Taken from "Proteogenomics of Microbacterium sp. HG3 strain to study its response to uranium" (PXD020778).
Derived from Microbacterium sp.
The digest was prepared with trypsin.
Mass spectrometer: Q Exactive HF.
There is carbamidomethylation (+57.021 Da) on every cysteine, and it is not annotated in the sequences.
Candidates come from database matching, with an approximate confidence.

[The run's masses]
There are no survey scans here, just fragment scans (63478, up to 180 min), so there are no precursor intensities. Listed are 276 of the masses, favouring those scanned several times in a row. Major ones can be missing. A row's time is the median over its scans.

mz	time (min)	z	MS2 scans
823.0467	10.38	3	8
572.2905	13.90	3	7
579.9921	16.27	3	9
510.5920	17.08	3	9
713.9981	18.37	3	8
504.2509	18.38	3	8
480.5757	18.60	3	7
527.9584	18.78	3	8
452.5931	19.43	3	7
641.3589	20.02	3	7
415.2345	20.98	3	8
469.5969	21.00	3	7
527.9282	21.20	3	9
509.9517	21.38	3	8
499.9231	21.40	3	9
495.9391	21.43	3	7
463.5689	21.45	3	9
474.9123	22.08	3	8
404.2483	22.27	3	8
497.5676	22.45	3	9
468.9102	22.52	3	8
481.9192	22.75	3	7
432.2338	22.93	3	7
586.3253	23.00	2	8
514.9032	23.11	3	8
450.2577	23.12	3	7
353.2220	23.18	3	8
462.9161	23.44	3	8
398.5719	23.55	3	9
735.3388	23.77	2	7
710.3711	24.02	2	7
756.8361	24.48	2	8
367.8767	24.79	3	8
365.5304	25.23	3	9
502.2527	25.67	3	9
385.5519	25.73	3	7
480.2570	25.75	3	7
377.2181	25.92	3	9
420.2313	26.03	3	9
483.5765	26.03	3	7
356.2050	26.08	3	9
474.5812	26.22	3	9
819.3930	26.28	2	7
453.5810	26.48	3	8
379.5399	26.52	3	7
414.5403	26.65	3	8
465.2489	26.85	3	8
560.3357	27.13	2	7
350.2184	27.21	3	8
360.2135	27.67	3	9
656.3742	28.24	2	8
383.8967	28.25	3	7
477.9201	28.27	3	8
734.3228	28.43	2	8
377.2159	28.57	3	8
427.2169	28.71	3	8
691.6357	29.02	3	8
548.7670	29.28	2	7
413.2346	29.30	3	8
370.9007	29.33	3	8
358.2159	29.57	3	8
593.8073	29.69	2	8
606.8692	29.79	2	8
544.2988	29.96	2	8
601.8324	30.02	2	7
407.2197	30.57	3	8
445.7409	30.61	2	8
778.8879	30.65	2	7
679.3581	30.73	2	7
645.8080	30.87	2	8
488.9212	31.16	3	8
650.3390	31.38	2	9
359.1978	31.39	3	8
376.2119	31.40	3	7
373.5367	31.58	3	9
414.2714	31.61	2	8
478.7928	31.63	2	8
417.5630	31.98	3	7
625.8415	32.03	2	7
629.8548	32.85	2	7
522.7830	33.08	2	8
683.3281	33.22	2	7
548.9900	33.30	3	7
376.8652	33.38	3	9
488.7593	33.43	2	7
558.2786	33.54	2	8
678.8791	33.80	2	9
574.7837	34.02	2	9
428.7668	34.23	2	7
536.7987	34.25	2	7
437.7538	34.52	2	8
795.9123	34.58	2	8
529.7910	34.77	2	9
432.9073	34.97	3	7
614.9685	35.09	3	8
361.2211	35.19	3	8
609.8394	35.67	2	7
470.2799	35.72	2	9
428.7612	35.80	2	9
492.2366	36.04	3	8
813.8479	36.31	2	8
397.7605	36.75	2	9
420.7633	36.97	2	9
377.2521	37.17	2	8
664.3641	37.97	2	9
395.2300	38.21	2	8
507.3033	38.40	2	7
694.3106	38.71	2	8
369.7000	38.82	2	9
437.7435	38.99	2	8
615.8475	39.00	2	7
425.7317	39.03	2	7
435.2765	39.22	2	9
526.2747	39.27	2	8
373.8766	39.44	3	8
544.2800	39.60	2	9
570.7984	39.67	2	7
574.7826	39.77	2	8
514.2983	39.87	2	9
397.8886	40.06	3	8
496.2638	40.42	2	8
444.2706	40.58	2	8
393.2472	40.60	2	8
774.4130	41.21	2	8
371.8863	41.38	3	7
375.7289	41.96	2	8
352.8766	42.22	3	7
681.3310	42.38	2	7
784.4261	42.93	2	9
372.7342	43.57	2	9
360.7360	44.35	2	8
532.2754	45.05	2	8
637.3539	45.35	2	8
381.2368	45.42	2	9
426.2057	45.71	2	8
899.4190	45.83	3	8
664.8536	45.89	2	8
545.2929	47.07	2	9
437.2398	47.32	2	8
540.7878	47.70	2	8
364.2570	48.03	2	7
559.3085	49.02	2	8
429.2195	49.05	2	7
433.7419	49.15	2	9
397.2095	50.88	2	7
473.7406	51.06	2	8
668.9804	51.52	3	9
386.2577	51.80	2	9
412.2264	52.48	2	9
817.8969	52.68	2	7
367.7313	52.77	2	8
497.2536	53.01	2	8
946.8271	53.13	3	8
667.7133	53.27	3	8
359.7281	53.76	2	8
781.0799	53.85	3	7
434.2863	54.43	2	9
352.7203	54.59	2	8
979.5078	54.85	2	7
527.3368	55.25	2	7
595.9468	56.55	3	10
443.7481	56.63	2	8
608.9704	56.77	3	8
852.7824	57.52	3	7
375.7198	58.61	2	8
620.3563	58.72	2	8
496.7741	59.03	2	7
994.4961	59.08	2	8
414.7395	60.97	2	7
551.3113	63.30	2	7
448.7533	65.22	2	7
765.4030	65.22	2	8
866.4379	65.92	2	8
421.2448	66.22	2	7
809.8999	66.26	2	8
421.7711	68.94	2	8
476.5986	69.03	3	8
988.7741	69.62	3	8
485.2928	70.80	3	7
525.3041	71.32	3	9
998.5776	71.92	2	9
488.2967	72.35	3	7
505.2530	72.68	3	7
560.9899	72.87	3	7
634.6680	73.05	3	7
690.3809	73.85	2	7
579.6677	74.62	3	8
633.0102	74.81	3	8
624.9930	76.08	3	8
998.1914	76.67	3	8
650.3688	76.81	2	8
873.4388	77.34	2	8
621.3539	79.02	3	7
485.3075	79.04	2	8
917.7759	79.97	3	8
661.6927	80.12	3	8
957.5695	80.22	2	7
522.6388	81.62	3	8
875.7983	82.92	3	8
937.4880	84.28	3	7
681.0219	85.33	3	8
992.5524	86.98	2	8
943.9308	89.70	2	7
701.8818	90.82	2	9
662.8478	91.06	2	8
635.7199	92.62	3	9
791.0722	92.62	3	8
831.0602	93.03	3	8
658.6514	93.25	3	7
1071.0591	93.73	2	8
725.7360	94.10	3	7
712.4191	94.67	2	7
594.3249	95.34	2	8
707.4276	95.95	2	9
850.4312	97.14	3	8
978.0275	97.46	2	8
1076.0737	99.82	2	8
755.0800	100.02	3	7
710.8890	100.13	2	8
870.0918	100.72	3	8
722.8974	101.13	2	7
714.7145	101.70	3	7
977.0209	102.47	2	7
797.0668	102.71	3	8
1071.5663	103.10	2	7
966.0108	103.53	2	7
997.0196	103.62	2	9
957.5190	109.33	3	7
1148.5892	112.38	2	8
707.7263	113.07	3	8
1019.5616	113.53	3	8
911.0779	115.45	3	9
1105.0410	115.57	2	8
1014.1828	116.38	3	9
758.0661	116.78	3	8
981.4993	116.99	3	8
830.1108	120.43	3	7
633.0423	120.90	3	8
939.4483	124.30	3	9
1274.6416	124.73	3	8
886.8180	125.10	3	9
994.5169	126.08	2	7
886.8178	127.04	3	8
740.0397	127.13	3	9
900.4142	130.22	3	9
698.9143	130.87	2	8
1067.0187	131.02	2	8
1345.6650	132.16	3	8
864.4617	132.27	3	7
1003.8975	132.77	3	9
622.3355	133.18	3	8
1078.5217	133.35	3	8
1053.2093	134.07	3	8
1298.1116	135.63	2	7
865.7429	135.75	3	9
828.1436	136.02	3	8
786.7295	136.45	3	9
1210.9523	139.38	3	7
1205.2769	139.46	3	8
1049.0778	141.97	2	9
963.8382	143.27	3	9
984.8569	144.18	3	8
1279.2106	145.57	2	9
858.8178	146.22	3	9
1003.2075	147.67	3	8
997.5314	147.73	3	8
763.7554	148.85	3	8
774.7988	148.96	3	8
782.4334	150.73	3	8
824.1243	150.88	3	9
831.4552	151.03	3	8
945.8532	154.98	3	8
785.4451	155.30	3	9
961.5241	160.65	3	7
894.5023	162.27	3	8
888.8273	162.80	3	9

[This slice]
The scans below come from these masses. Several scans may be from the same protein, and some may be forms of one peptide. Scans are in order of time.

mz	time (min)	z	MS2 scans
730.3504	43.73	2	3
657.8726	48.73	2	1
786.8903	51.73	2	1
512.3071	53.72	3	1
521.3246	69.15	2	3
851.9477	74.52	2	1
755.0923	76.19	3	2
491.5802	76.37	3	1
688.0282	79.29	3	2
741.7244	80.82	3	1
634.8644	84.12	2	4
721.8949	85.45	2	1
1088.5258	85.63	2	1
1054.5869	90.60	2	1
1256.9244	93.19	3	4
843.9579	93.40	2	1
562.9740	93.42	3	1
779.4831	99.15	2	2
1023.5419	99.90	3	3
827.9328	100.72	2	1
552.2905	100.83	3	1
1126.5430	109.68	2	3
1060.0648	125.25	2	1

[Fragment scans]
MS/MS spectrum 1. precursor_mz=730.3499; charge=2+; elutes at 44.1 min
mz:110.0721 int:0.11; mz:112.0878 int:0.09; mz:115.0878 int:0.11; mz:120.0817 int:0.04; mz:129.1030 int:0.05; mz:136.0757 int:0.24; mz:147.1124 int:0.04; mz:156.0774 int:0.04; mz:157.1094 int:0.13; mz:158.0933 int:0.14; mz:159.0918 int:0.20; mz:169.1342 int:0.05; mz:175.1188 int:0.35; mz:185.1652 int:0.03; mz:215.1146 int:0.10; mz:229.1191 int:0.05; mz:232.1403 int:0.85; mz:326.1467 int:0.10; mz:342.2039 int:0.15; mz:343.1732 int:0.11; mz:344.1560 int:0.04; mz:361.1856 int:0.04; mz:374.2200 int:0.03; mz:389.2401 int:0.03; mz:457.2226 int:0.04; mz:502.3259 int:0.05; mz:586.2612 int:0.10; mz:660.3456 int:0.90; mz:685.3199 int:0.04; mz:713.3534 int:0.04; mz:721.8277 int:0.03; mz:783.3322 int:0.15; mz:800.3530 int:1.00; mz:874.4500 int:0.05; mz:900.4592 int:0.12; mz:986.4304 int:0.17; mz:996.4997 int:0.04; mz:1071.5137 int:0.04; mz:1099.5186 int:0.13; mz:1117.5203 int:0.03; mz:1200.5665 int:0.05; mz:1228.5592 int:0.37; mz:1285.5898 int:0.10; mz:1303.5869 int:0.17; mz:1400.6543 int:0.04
Interpretation: RGENEVDWIEGR (99%)
Peak identities: 112.0878 R-NH3 immonium, 157.1094 y1-H2O, 158.0933 y1-NH3, 159.0918 W immonium, 175.1188 y1, 215.1146 y2-NH3, 229.1191 internal EV, 232.1403 y2, 326.1467 b3-NH3, 343.1732 b3, 344.1560 y3-NH3, 361.1856 y3, 457.2226 b4, 586.2612 b5, 660.3456 y5, 685.3199 b6, 721.8277 p-NH3++, 783.3322 b7-NH3, 800.3530 b7, 874.4500 y7, 986.4304 b8, 1099.5186 b9, 1117.5203 y9, 1200.5665 a10, 1228.5592 b10, 1285.5898 b11, 1303.5869 y11

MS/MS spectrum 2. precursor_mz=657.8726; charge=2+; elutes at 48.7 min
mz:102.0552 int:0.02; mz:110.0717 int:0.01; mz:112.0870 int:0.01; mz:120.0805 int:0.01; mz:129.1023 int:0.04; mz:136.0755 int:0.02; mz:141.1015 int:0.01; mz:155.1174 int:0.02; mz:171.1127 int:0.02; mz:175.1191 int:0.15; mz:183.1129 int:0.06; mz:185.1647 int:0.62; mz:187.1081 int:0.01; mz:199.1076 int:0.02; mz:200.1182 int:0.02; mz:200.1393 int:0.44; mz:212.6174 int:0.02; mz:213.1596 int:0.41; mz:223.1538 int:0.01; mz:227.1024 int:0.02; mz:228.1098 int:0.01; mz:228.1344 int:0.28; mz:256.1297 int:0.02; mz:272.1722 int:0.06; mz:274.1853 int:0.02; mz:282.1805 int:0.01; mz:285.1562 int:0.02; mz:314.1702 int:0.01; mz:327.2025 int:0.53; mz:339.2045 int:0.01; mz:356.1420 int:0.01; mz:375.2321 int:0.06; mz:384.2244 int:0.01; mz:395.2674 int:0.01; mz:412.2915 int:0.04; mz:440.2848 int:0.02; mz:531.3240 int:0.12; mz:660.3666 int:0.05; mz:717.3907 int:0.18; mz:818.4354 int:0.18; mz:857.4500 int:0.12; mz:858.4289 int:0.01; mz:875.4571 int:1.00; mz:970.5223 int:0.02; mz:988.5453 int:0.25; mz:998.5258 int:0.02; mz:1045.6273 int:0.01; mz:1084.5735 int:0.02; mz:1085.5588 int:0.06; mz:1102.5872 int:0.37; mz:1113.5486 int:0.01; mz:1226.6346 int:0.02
Interpretation: VINIGTGEGVTVR (99%)
Peak identities: 102.0552 E immonium, 112.0870 R-NH3 immonium, 171.1127 internal IG, 175.1191 y1, 185.1647 a2, 200.1393 internal IN-CO, 213.1596 b2, 228.1344 internal IN, 274.1853 y2, 285.1562 internal NIG, 327.2025 b3, 375.2321 y3, 412.2915 a4, 440.2848 b4, 531.3240 y5, 660.3666 y6, 717.3907 y7, 818.4354 y8, 857.4500 y9-H2O, 858.4289 y9-NH3, 875.4571 y9, 970.5223 y10-H2O, 988.5453 y10, 1084.5735 y11-H2O, 1085.5588 y11-NH3, 1102.5872 y11

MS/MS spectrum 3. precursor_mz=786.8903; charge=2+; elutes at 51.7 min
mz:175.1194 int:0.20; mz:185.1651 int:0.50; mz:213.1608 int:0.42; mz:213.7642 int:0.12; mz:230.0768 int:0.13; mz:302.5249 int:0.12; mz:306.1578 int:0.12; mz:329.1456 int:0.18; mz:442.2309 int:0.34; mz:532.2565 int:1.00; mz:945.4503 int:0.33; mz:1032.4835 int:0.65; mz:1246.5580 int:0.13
Interpretation: IVNDVSGGLADPEMR (99%)
Peak identities: 175.1194 y1, 185.1651 a2, 213.1608 b2, 230.0768 internal ND, 306.1578 y2, 329.1456 internal VND, 442.2309 b4, 532.2565 y4, 945.4503 y9, 1032.4835 y10

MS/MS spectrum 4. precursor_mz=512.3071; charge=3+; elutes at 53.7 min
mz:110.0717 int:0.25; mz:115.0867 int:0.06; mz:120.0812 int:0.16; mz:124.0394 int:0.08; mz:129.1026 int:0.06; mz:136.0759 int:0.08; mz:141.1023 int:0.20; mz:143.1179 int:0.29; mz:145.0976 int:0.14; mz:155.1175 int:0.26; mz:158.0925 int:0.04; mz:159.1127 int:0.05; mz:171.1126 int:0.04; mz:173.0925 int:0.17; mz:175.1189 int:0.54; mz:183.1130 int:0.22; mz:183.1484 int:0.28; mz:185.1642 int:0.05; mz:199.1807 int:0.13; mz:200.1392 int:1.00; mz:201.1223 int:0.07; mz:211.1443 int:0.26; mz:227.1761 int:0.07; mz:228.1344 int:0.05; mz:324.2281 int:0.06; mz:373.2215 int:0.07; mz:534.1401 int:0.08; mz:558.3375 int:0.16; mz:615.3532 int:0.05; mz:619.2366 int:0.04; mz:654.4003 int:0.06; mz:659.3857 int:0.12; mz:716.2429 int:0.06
Interpretation: NIPLIIVNREPTR (90%)
From: NAD-dependent deacetylase (NMQ05_09235, A0ACD4B140, Microbacterium maritypicum)
Peak identities: 158.0925 y1-NH3, 175.1189 y1, 200.1392 a2, 228.1344 b2, 324.2281 internal IPL, 373.2215 y3, 654.4003 y11++

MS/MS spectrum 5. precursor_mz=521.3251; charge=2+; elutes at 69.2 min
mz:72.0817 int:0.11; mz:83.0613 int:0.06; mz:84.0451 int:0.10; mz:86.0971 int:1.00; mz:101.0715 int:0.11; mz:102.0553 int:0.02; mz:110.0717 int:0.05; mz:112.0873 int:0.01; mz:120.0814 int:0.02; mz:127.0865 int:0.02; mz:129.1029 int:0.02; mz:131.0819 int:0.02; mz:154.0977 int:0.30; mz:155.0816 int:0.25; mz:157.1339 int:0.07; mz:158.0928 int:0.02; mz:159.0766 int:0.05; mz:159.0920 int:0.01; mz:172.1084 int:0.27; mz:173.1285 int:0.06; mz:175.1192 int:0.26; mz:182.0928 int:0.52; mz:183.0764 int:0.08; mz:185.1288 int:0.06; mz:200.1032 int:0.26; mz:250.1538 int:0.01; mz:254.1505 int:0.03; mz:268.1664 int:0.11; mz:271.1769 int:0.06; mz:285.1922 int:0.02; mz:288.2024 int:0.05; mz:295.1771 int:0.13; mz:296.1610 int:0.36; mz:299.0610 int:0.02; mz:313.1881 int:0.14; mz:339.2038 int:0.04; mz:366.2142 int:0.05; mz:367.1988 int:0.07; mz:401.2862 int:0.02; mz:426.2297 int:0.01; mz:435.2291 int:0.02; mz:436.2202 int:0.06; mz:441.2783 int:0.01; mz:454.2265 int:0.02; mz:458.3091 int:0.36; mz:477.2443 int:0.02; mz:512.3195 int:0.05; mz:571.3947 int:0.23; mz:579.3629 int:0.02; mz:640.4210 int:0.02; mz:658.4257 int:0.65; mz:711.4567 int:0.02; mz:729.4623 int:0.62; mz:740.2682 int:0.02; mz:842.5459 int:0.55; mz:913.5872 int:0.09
Interpretation: QALASLGLLR (99%)
From: NUDIX hydrolase family protein (NMQ05_15010, A0ACD4B4R2, Microbacterium maritypicum)
Peak identities: 84.0451 Q-NH3 immonium, 86.0971 L/I immonium, 101.0715 a1, 112.0873 R-NH3 immonium, 131.0819 internal AS-CO, 157.1339 internal AL-CO, 158.0928 y1-NH3, 159.0766 internal AS, 172.1084 a2, 175.1192 y1, 182.0928 b2-H2O, 183.0764 b2-NH3, 185.1288 internal AL, 200.1032 b2, 271.1769 y2-NH3, 285.1922 a3, 288.2024 y2, 295.1771 b3-H2O, 296.1610 b3-NH3, 313.1881 b3, 366.2142 b4-H2O, 367.1988 b4-NH3, 401.2862 y3, 441.2783 y4-NH3, 454.2265 b5-NH3, 458.3091 y4, 512.3195 p-H2O++, 571.3947 y5, 640.4210 y6-H2O, 658.4257 y6, 711.4567 y7-H2O, 729.4623 y7, 842.5459 y8, 913.5872 y9

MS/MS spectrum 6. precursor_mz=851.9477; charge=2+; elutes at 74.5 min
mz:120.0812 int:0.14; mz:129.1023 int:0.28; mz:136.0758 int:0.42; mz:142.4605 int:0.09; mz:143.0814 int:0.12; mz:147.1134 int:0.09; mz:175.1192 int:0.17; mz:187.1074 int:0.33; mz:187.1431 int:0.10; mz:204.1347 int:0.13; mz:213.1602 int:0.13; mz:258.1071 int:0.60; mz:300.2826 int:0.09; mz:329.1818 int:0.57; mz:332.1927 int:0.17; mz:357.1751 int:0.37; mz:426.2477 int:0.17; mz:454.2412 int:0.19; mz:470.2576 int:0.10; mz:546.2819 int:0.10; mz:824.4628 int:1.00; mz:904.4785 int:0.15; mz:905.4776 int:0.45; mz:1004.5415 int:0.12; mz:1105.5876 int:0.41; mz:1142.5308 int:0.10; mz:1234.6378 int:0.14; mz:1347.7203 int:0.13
Interpretation: AADVLETVTGTVDVQGK (99%)
Peak identities: 129.1023 y1-H2O, 143.0814 b2, 147.1134 y1, 187.1074 y2-NH3, 204.1347 y2, 258.1071 b3, 329.1818 a4, 332.1927 y3, 357.1751 b4, 470.2576 b5, 546.2819 y5, 904.4785 y9

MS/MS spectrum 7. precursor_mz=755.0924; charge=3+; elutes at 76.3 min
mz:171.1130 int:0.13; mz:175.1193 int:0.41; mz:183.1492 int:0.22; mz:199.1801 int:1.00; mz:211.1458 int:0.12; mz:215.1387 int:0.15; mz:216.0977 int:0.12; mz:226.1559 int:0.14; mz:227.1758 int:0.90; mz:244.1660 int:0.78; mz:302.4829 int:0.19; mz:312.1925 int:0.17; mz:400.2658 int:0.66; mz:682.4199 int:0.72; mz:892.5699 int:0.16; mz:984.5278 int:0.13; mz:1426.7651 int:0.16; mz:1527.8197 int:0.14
Interpretation: ILIGEPLTSQQVDDQLLPKR (90%)
From: APC family permease (PWF71_01970, A0AAJ6APM4, Microbacterium maritypicum)
Peak identities: 171.1130 internal IG, 175.1193 y1, 183.1492 internal PL-CO, 199.1801 a2, 211.1458 internal PL, 215.1387 internal LT, 216.0977 internal SQ, 226.1559 internal PK, 227.1758 b2, 312.1925 internal PLT, 400.2658 y3, 1426.7651 y12, 1527.8197 y13

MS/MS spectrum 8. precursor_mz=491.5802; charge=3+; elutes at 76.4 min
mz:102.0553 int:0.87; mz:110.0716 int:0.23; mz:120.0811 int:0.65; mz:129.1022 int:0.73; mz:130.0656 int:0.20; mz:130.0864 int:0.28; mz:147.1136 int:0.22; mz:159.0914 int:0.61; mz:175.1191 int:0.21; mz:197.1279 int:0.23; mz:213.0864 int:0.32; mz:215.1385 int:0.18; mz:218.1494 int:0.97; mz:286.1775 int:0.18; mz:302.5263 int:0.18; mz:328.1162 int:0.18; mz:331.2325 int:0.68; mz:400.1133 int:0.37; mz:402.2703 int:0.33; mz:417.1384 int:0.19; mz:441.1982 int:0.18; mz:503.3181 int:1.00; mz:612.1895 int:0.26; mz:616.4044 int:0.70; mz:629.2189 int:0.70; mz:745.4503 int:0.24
Interpretation: WDDPDVEITAIAK (99%)
Peak identities: 102.0553 E immonium, 129.1022 y1-H2O, 130.0864 y1-NH3, 147.1136 y1, 159.0914 W immonium, 197.1279 internal IT-H2O, 213.0864 internal DP, 215.1385 internal IT, 218.1494 y2, 286.1775 internal ITA, 328.1162 internal DDP, 331.2325 y3, 402.2703 y4, 417.1384 b3, 441.1982 internal PDVE, 503.3181 y5, 616.4044 y6, 629.2189 b5, 745.4503 y7

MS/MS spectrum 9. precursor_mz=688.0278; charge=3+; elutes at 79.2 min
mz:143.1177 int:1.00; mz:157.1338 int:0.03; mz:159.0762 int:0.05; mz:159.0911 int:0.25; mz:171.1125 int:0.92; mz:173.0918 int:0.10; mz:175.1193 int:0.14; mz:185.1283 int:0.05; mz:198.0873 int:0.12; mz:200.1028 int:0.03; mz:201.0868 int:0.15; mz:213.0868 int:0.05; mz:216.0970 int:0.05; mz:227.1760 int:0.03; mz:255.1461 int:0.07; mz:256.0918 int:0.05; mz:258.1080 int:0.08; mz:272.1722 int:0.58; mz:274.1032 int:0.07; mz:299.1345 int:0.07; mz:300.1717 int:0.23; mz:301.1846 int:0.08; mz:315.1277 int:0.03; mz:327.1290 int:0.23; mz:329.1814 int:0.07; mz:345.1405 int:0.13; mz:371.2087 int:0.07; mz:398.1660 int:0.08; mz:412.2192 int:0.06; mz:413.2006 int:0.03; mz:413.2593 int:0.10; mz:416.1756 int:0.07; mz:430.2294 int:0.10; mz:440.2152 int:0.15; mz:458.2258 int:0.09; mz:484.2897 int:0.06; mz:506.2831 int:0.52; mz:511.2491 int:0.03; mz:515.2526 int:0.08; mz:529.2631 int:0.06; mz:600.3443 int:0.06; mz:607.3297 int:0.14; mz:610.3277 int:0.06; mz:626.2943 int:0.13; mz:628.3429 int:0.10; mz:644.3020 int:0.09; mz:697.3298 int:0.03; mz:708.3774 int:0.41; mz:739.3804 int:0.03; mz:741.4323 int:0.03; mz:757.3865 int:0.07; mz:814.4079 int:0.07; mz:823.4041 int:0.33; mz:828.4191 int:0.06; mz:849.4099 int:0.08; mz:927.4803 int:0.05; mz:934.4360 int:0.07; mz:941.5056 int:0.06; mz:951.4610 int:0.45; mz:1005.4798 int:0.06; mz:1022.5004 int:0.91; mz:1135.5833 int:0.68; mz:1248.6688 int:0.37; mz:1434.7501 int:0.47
Interpretation: VAEGSAIWLLAQDTTPHPR (99%)
Peak identities: 143.1177 a2, 157.1338 internal AI-CO, 159.0762 internal SA, 159.0911 W immonium, 171.1125 b2, 173.0918 internal AE-CO, 175.1193 y1, 185.1283 internal AI, 198.0873 internal GSA-H2O, 200.1028 internal AQ, 201.0868 internal AE, 216.0970 internal GSA, 227.1760 internal LL, 255.1461 y2-NH3, 256.0918 internal EGS-H2O, 258.1080 internal AEG, 272.1722 y2, 274.1032 internal EGS, 300.1717 internal IW, 315.1277 internal AQD, 327.1290 internal QDT-H2O, 329.1814 internal GSAI, 345.1405 internal QDT, 371.2087 internal AIW, 416.1756 internal AQDT, 484.2897 internal AIWL, 506.2831 y4, 607.3297 y5, 708.3774 y6, 814.4079 b8, 823.4041 y7, 934.4360 y8-NH3, 951.4610 y8, 1005.4798 y9-NH3, 1022.5004 y9, 1135.5833 y10, 1248.6688 y11, 1434.7501 y12

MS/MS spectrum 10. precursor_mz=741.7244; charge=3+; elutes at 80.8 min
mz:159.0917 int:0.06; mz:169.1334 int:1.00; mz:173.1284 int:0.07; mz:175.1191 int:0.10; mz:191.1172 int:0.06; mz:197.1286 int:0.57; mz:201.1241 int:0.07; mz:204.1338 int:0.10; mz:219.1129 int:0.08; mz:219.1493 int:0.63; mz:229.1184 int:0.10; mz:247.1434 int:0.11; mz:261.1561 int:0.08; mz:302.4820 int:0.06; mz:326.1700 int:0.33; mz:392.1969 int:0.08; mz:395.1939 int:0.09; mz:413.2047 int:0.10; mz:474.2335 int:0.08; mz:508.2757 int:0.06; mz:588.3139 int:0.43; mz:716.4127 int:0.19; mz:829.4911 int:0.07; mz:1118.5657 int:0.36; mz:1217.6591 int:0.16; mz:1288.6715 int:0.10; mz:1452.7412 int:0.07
Interpretation: FVPVESIYAVCEIKPVMNK (99%)
Peak identities: 169.1334 internal VP-CO, 173.1284 internal SI-CO, 197.1286 internal VP, 201.1241 internal SI, 219.1493 a2, 229.1184 internal VE, 247.1434 b2, 261.1561 y2, 326.1700 internal PVE, 392.1969 y3, 413.2047 internal PVES, 474.2335 y4-NH3, 588.3139 y5, 716.4127 y6, 829.4911 y7, 1118.5657 y9, 1217.6591 y10, 1288.6715 y11

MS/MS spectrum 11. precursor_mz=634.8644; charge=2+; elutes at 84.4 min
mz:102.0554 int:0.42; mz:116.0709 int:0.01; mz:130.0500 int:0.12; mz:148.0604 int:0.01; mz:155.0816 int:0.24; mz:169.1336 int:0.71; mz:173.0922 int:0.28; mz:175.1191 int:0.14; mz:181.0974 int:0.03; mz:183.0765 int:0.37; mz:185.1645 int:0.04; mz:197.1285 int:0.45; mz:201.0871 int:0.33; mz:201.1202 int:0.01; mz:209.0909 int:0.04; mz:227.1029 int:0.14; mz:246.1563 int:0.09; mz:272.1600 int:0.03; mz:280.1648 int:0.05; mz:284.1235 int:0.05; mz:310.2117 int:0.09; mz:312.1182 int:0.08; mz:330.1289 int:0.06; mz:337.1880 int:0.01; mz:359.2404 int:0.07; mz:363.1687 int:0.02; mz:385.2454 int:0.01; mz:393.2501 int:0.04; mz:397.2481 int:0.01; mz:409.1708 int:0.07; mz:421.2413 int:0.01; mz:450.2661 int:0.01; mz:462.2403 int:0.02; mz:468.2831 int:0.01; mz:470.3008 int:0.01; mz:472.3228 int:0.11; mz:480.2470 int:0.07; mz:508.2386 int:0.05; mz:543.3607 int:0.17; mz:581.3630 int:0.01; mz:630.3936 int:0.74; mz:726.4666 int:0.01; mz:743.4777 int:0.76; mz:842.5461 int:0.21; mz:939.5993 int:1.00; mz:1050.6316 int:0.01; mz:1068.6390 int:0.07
Interpretation: EAEPVISALLAR (99%)
From: Purine-nucleoside phosphorylase (NMQ05_06340, A0ACD4BA13, Microbacterium maritypicum)
Peak identities: 102.0554 a1, 169.1336 internal PV-CO, 173.0922 a2, 175.1191 y1, 183.0765 b2-H2O, 197.1285 internal PV, 201.0871 b2, 209.0909 internal EP-H2O, 227.1029 internal EP, 246.1563 y2, 272.1600 internal ISA, 310.2117 internal PVI, 312.1182 b3-H2O, 330.1289 b3, 359.2404 y3, 385.2454 internal ISAL, 409.1708 b4-H2O, 468.2831 internal PVISA, 470.3008 y9++, 472.3228 y4, 508.2386 b5-H2O, 543.3607 y5, 581.3630 internal PVISAL, 630.3936 y6, 743.4777 y7, 842.5461 y8, 939.5993 y9, 1050.6316 y10-H2O, 1068.6390 y10

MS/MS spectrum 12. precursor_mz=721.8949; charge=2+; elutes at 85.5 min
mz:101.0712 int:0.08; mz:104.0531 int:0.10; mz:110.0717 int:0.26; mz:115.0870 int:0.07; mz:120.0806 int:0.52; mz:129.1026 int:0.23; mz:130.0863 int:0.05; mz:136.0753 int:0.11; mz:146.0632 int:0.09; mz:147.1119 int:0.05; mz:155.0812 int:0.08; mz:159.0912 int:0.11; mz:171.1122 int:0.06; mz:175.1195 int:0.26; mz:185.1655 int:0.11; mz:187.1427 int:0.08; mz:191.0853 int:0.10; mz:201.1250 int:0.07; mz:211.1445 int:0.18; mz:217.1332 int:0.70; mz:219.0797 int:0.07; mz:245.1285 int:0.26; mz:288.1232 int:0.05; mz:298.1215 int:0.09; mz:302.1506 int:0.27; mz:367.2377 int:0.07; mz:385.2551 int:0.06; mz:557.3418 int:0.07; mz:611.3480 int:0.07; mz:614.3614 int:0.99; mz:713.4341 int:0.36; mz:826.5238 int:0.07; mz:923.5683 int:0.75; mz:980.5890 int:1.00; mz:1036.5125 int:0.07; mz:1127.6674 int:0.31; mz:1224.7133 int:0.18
Interpretation: MSPFGPLVGTAPLR (99%)
Peak identities: 104.0531 M immonium, 120.0806 F immonium, 155.0812 internal GP, 175.1195 y1, 191.0853 a2, 211.1445 internal PL, 217.1332 internal PF-CO, 219.0797 b2, 245.1285 internal PF, 298.1215 b3-H2O, 302.1506 internal PFG, 367.2377 internal GPLV, 385.2551 y3, 557.3418 y5, 614.3614 y6, 713.4341 y7, 826.5238 y8, 923.5683 y9, 980.5890 y10, 1127.6674 y11, 1224.7133 y12

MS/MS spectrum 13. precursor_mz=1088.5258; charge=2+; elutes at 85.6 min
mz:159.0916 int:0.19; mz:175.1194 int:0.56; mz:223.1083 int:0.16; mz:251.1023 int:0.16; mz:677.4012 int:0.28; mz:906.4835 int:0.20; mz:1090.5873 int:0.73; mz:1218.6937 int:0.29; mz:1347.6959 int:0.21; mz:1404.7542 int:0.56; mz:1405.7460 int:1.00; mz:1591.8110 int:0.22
Interpretation: SYDGYWGEKGQIDEIIFR (90%)
Peak identities: 159.0916 W immonium, 175.1194 y1, 223.1083 a2, 251.1023 b2, 677.4012 y5, 1090.5873 y9, 1218.6937 y10, 1404.7542 y12

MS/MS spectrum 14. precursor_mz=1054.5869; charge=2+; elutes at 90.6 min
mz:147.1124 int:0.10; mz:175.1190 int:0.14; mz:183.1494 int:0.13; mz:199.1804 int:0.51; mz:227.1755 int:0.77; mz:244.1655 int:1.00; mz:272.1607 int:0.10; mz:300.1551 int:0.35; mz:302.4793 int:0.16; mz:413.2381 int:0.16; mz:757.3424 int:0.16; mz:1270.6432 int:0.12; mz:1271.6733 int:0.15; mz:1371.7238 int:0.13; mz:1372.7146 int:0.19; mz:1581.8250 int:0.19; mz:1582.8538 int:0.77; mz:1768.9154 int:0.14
Interpretation: ILIGEPLTSQQVDDQLLPK selected as M+1 (90%)
From: APC family permease (PWF71_01970, A0AAJ6APM4, Microbacterium maritypicum)
Peak identities: 147.1124 y1, 199.1804 a2, 227.1755 b2, 244.1655 y2, 300.1551 internal IGE, 413.2381 internal LIGE, 1270.6432 y11, 1371.7238 y12, 1581.8250 y14

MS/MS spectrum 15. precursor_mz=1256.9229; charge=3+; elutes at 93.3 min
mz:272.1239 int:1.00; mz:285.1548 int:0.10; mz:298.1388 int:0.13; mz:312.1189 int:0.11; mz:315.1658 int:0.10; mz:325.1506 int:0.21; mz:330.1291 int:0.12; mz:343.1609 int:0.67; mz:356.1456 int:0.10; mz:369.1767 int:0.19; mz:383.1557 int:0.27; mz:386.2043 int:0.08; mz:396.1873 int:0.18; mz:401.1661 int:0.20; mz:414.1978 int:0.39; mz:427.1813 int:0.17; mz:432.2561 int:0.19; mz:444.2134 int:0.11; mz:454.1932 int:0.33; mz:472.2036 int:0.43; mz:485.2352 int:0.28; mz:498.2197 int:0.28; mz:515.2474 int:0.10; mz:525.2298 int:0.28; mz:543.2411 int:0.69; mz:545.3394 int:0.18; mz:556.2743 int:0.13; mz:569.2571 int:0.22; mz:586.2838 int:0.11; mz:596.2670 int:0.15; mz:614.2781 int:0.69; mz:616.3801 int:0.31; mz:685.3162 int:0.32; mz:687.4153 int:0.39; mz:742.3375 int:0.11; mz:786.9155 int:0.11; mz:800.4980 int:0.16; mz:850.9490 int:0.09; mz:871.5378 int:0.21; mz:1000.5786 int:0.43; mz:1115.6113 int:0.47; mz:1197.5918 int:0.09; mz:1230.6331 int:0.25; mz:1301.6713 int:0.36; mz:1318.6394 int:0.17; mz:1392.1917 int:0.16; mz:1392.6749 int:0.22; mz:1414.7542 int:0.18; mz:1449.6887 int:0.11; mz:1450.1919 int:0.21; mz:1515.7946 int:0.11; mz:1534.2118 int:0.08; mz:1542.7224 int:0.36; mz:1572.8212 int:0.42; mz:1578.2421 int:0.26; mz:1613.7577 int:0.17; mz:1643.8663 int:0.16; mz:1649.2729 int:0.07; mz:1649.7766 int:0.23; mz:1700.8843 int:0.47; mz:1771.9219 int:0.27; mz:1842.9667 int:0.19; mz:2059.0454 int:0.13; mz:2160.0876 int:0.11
Interpretation: AAEAEAAAGEDFGGQSFTSEAAGAGTLADDEALAALREK (99%)
Peak identities: 272.1239 b3, 312.1189 internal EAE-H2O, 315.1658 a4, 325.1506 b4-H2O, 330.1291 internal EAE, 343.1609 b4, 401.1661 internal AEAE, 432.2561 y3, 454.1932 b5-H2O, 472.2036 b5, 515.2474 a6, 525.2298 b6-H2O, 543.2411 b6, 545.3394 y4, 586.2838 a7, 596.2670 b7-H2O, 614.2781 b7, 616.3801 y5, 685.3162 b8, 687.4153 y6, 742.3375 b9, 786.9155 y15++, 800.4980 y7, 850.9490 y17++, 871.5378 y8, 1000.5786 y9, 1115.6113 y10, 1197.5918 y24++, 1230.6331 y11, 1301.6713 y12, 1318.6394 y27++, 1414.7542 y13, 1449.6887 y29++, 1450.1919 y29++ 13C, 1515.7946 y14, 1534.2118 y31-NH3++, 1542.7224 y31++, 1572.8212 y15, 1578.2421 y32++, 1613.7577 y33++, 1643.8663 y16, 1649.2729 y34++, 1649.7766 y34++ 13C, 1700.8843 y17, 1771.9219 y18, 1842.9667 y19, 2059.0454 y21, 2160.0876 y22

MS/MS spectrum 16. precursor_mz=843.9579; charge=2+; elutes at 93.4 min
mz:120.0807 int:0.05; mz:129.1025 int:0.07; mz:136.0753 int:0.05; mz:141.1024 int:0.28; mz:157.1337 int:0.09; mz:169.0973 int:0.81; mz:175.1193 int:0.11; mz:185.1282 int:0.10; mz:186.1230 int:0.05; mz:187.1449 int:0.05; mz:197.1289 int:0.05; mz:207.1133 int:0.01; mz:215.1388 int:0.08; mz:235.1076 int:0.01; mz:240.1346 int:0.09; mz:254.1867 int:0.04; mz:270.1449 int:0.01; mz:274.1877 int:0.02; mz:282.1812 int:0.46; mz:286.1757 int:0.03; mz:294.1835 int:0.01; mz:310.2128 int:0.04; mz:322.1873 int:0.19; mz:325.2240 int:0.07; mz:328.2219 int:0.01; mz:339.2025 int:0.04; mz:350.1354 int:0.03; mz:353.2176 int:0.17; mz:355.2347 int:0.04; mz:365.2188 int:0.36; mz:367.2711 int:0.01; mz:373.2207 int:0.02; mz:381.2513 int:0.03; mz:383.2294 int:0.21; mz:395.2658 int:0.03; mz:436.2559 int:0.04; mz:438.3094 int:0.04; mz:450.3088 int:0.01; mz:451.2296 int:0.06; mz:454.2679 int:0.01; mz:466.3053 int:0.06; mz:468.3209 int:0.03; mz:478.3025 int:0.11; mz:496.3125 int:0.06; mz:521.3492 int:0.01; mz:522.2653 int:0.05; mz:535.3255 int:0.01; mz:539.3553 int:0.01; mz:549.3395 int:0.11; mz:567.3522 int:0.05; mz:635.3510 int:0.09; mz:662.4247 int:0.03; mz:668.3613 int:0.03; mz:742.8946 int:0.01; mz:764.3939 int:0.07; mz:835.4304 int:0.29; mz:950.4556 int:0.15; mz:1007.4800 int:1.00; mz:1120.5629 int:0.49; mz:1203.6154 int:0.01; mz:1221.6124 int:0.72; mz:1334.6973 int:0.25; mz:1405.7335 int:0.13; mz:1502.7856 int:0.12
Interpretation: IAPALTIGDAELAEFR (99%)
Peak identities: 120.0807 F immonium, 141.1024 internal AP-CO, 157.1337 a2, 169.0973 internal AP, 175.1193 y1, 185.1282 b2, 187.1449 internal LT-CO, 197.1289 internal LT-H2O, 215.1388 internal LT, 240.1346 internal APA, 254.1867 a3, 282.1812 b3, 286.1757 internal ALT, 310.2128 internal LTI-H2O, 322.1873 y2, 325.2240 a4, 328.2219 internal LTI, 353.2176 b4, 383.2294 internal PALT, 438.3094 a5, 451.2296 y3, 466.3053 b5, 496.3125 internal PALTI, 522.2653 y4, 539.3553 a6, 549.3395 b6-H2O, 567.3522 b6, 635.3510 y5, 662.4247 b7-H2O, 742.8946 y14-H2O++, 764.3939 y6, 835.4304 y7, 950.4556 y8, 1007.4800 y9, 1120.5629 y10, 1221.6124 y11, 1334.6973 y12, 1405.7335 y13, 1502.7856 y14

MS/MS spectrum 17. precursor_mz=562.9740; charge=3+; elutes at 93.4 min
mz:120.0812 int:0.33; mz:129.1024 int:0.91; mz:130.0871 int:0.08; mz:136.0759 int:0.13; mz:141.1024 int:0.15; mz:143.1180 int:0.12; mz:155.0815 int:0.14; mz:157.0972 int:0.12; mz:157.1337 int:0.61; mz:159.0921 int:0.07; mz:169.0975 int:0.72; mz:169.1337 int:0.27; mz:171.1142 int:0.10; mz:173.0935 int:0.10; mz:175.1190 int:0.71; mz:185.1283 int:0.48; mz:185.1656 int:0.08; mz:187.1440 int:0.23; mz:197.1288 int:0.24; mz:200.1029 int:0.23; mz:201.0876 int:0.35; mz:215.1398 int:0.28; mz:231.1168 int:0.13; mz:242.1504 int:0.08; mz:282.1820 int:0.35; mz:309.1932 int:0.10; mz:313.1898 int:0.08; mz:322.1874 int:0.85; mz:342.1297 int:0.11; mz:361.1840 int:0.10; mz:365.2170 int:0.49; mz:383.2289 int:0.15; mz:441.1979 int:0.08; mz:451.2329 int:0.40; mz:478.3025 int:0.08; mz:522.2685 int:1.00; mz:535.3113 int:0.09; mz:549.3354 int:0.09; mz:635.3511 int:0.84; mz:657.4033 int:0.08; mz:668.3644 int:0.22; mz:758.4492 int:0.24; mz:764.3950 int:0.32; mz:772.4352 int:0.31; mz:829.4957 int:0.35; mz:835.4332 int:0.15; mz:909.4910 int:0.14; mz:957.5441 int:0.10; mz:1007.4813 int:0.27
Same neutral mass as scan 16, in a different charge state and at about the same time. Recurring here: scan 16's y1, y2, y3, y4, y5, y6, y7 and y9.
Interpretation: IAPALTIGDAELAEFR (99%)
Peak identities: 120.0812 F immonium, 141.1024 internal AP-CO, 143.1180 internal IG-CO, 157.1337 a2, 169.0975 internal AP, 171.1142 internal IG, 173.0935 internal AE-CO, 175.1190 y1, 185.1283 b2, 187.1440 internal LT-CO, 197.1288 internal LT-H2O, 201.0876 internal AE, 215.1398 internal LT, 282.1820 b3, 322.1874 y2, 383.2289 internal PALT, 451.2329 y3, 522.2685 y4, 549.3354 b6-H2O, 635.3511 y5, 764.3950 y6, 835.4332 y7, 1007.4813 y9

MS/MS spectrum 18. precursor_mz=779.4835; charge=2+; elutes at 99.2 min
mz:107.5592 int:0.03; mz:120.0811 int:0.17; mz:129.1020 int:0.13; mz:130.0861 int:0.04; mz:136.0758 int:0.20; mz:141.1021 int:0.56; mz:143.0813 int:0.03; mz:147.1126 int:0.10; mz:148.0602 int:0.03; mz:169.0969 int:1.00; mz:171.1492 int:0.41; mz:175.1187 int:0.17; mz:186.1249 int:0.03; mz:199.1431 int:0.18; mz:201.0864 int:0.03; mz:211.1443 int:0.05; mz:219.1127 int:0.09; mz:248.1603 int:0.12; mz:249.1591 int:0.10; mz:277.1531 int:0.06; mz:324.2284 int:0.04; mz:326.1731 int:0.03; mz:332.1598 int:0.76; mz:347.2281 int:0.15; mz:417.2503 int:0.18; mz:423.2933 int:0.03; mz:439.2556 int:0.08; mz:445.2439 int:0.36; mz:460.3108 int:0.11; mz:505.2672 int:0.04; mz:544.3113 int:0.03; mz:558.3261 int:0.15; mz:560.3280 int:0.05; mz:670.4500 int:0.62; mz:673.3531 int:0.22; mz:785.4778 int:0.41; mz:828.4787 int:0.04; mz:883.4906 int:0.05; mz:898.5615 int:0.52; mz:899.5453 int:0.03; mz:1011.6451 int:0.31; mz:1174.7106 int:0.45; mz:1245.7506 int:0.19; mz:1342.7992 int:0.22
Interpretation: no peptide assigned

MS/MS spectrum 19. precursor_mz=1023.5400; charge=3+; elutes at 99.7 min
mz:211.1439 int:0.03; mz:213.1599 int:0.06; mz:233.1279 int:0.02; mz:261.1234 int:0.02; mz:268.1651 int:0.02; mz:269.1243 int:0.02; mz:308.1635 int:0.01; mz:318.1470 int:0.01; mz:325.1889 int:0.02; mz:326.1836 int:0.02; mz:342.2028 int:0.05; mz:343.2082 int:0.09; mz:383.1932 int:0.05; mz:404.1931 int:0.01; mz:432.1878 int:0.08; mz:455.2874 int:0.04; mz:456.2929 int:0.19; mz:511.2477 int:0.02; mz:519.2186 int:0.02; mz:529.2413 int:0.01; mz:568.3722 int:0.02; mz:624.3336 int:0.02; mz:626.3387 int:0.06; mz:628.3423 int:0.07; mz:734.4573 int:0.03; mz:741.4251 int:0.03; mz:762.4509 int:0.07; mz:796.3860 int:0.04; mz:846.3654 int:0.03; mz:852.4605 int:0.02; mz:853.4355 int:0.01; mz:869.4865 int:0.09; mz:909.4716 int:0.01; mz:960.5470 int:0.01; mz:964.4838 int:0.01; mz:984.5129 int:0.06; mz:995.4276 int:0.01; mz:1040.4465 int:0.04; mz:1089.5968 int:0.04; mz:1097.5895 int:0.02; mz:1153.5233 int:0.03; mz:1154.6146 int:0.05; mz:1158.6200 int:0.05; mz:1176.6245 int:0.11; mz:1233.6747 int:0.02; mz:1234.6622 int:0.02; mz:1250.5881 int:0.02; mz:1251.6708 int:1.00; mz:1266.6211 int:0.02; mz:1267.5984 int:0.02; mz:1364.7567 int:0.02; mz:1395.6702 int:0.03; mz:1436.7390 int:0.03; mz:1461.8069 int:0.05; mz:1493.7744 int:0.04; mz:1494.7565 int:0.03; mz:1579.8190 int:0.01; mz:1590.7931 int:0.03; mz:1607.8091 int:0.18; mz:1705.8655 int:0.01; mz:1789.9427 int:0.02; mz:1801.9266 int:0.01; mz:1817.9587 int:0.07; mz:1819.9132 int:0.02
Interpretation: LVELLGHPTESPYGNPIPGLDQLGDLPAR (99%)
Peak identities: 211.1439 internal PI, 213.1599 b2, 233.1279 internal PY-CO, 261.1234 internal PY, 268.1651 internal IPG, 269.1243 internal GNP, 318.1470 internal PYG, 325.1889 internal NPI, 326.1836 y3-NH3, 342.2028 b3, 343.2082 y3, 383.1932 internal PGLD, 432.1878 internal PYGN, 455.2874 b4, 456.2929 y4, 511.2477 internal PGLDQ, 529.2413 internal PYGNP, 568.3722 b5, 624.3336 internal PGLDQL, 626.3387 y12++, 628.3423 y6, 734.4573 a7, 741.4251 y7, 762.4509 b7, 852.4605 y8-NH3, 869.4865 y8, 909.4716 b17++, 960.5470 b9, 984.5129 y9, 1089.5968 b10, 1097.5895 y10, 1154.6146 y11, 1158.6200 b11-H2O, 1176.6245 b11, 1251.6708 y12, 1364.7567 y13, 1436.7390 b13, 1461.8069 y14, 1493.7744 b14, 1579.8190 a15, 1590.7931 b15-NH3, 1607.8091 b15, 1789.9427 a17, 1817.9587 b17

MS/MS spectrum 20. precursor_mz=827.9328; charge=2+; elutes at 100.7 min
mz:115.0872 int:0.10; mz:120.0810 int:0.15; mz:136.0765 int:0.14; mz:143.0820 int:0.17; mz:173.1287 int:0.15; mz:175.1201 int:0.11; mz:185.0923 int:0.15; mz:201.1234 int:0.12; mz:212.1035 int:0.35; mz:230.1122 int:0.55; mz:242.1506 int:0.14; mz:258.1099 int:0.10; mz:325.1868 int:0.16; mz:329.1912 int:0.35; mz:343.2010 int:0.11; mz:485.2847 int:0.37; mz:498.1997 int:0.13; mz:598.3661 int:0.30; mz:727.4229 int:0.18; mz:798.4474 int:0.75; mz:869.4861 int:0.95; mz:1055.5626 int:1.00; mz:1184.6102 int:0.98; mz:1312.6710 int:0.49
Interpretation: AASLQEWAAELGVGPR (99%)
Peak identities: 115.0872 a2, 143.0820 b2, 173.1287 internal SL-CO, 175.1201 y1, 201.1234 internal SL, 212.1035 b3-H2O, 230.1122 b3, 242.1506 internal LQ, 258.1099 internal QE, 325.1868 b4-H2O, 329.1912 y3, 343.2010 b4, 485.2847 y5, 598.3661 y6, 727.4229 y7, 798.4474 y8, 869.4861 y9, 1055.5626 y10, 1184.6102 y11, 1312.6710 y12

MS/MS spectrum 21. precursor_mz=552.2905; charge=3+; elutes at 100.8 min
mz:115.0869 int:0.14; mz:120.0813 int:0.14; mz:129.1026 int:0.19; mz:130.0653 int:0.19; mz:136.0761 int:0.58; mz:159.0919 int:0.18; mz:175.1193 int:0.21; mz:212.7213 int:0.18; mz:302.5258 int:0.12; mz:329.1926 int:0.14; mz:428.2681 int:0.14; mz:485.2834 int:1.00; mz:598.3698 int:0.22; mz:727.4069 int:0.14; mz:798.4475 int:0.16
The same neutral mass as scan 20, at another charge and at about the same time. Shared peaks include that scan's y1, y3, y5, y6, y7 and y8.
Interpretation: AASLQEWAAELGVGPR (90%)
Peak identities: 115.0869 a2, 159.0919 W immonium, 175.1193 y1, 329.1926 y3, 428.2681 y4, 485.2834 y5, 598.3698 y6, 727.4069 y7, 798.4475 y8

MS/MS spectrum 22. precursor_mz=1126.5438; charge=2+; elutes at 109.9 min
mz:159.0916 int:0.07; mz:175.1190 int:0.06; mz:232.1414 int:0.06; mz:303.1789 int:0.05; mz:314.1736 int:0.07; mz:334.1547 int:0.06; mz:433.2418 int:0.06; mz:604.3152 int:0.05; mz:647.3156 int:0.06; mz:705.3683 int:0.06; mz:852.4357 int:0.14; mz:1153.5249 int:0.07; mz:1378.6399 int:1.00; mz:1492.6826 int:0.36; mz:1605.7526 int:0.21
Interpretation: LAEFWLNPQGEDFTGPFAGR (99%)
Peak identities: 159.0916 W immonium, 175.1190 y1, 232.1414 y2, 303.1789 y3, 314.1736 b3, 334.1547 internal FW, 604.3152 y6, 647.3156 b5, 705.3683 y7, 852.4357 y8, 1153.5249 y11, 1378.6399 y13, 1492.6826 y14, 1605.7526 y15

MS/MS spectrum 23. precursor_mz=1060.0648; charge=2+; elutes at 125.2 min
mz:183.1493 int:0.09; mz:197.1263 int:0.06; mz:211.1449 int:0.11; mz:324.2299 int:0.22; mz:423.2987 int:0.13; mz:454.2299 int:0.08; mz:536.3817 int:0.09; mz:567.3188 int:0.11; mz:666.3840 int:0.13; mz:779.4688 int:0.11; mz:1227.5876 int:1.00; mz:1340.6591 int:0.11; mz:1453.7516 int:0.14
Interpretation: GADPLIVLIPGVGMFSYGANK (90%)
Peak identities: 183.1493 internal PL-CO, 211.1449 internal PL, 324.2299 internal PLI, 423.2987 internal PLIV, 454.2299 b5, 536.3817 internal PLIVL, 567.3188 b6, 666.3840 b7, 779.4688 b8, 1227.5876 y12, 1340.6591 y13, 1453.7516 y14

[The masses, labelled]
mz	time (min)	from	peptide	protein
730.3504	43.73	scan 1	RGENEVDWIEGR	-
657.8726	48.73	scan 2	VINIGTGEGVTVR	-
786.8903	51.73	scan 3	IVNDVSGGLADPEMR	-
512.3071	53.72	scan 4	NIPLIIVNREPTR	NAD-dependent deacetylase (A0ACD4B140)
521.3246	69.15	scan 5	QALASLGLLR	NUDIX hydrolase family protein (A0ACD4B4R2)
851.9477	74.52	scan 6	AADVLETVTGTVDVQGK	-
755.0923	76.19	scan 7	ILIGEPLTSQQVDDQLLPKR	APC family permease (A0AAJ6APM4)
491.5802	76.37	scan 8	WDDPDVEITAIAK	-
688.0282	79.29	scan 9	VAEGSAIWLLAQDTTPHPR	-
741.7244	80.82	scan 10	FVPVESIYAVCEIKPVMNK	-
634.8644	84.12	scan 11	EAEPVISALLAR	Purine-nucleoside phosphorylase (A0ACD4BA13)
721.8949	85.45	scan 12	MSPFGPLVGTAPLR	-
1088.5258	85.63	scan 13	SYDGYWGEKGQIDEIIFR	-
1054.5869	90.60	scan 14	ILIGEPLTSQQVDDQLLPK selected as M+1	APC family permease (A0AAJ6APM4)
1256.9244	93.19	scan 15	AAEAEAAAGEDFGGQSFTSEAAGAGTLADDEALAALREK	-
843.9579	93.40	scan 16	IAPALTIGDAELAEFR	-
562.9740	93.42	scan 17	IAPALTIGDAELAEFR	-
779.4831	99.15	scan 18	unknown	-
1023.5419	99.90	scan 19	LVELLGHPTESPYGNPIPGLDQLGDLPAR	-
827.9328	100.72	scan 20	AASLQEWAAELGVGPR	-
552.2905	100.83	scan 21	AASLQEWAAELGVGPR	-
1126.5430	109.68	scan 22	LAEFWLNPQGEDFTGPFAGR	-
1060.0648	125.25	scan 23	GADPLIVLIPGVGMFSYGANK	-

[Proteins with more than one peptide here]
- Scans 7 and 14: 2 peptides of APC family permease (PWF71_01970, A0AAJ6APM4, Microbacterium maritypicum). These scans cover residues 28-47 of its 706 residues.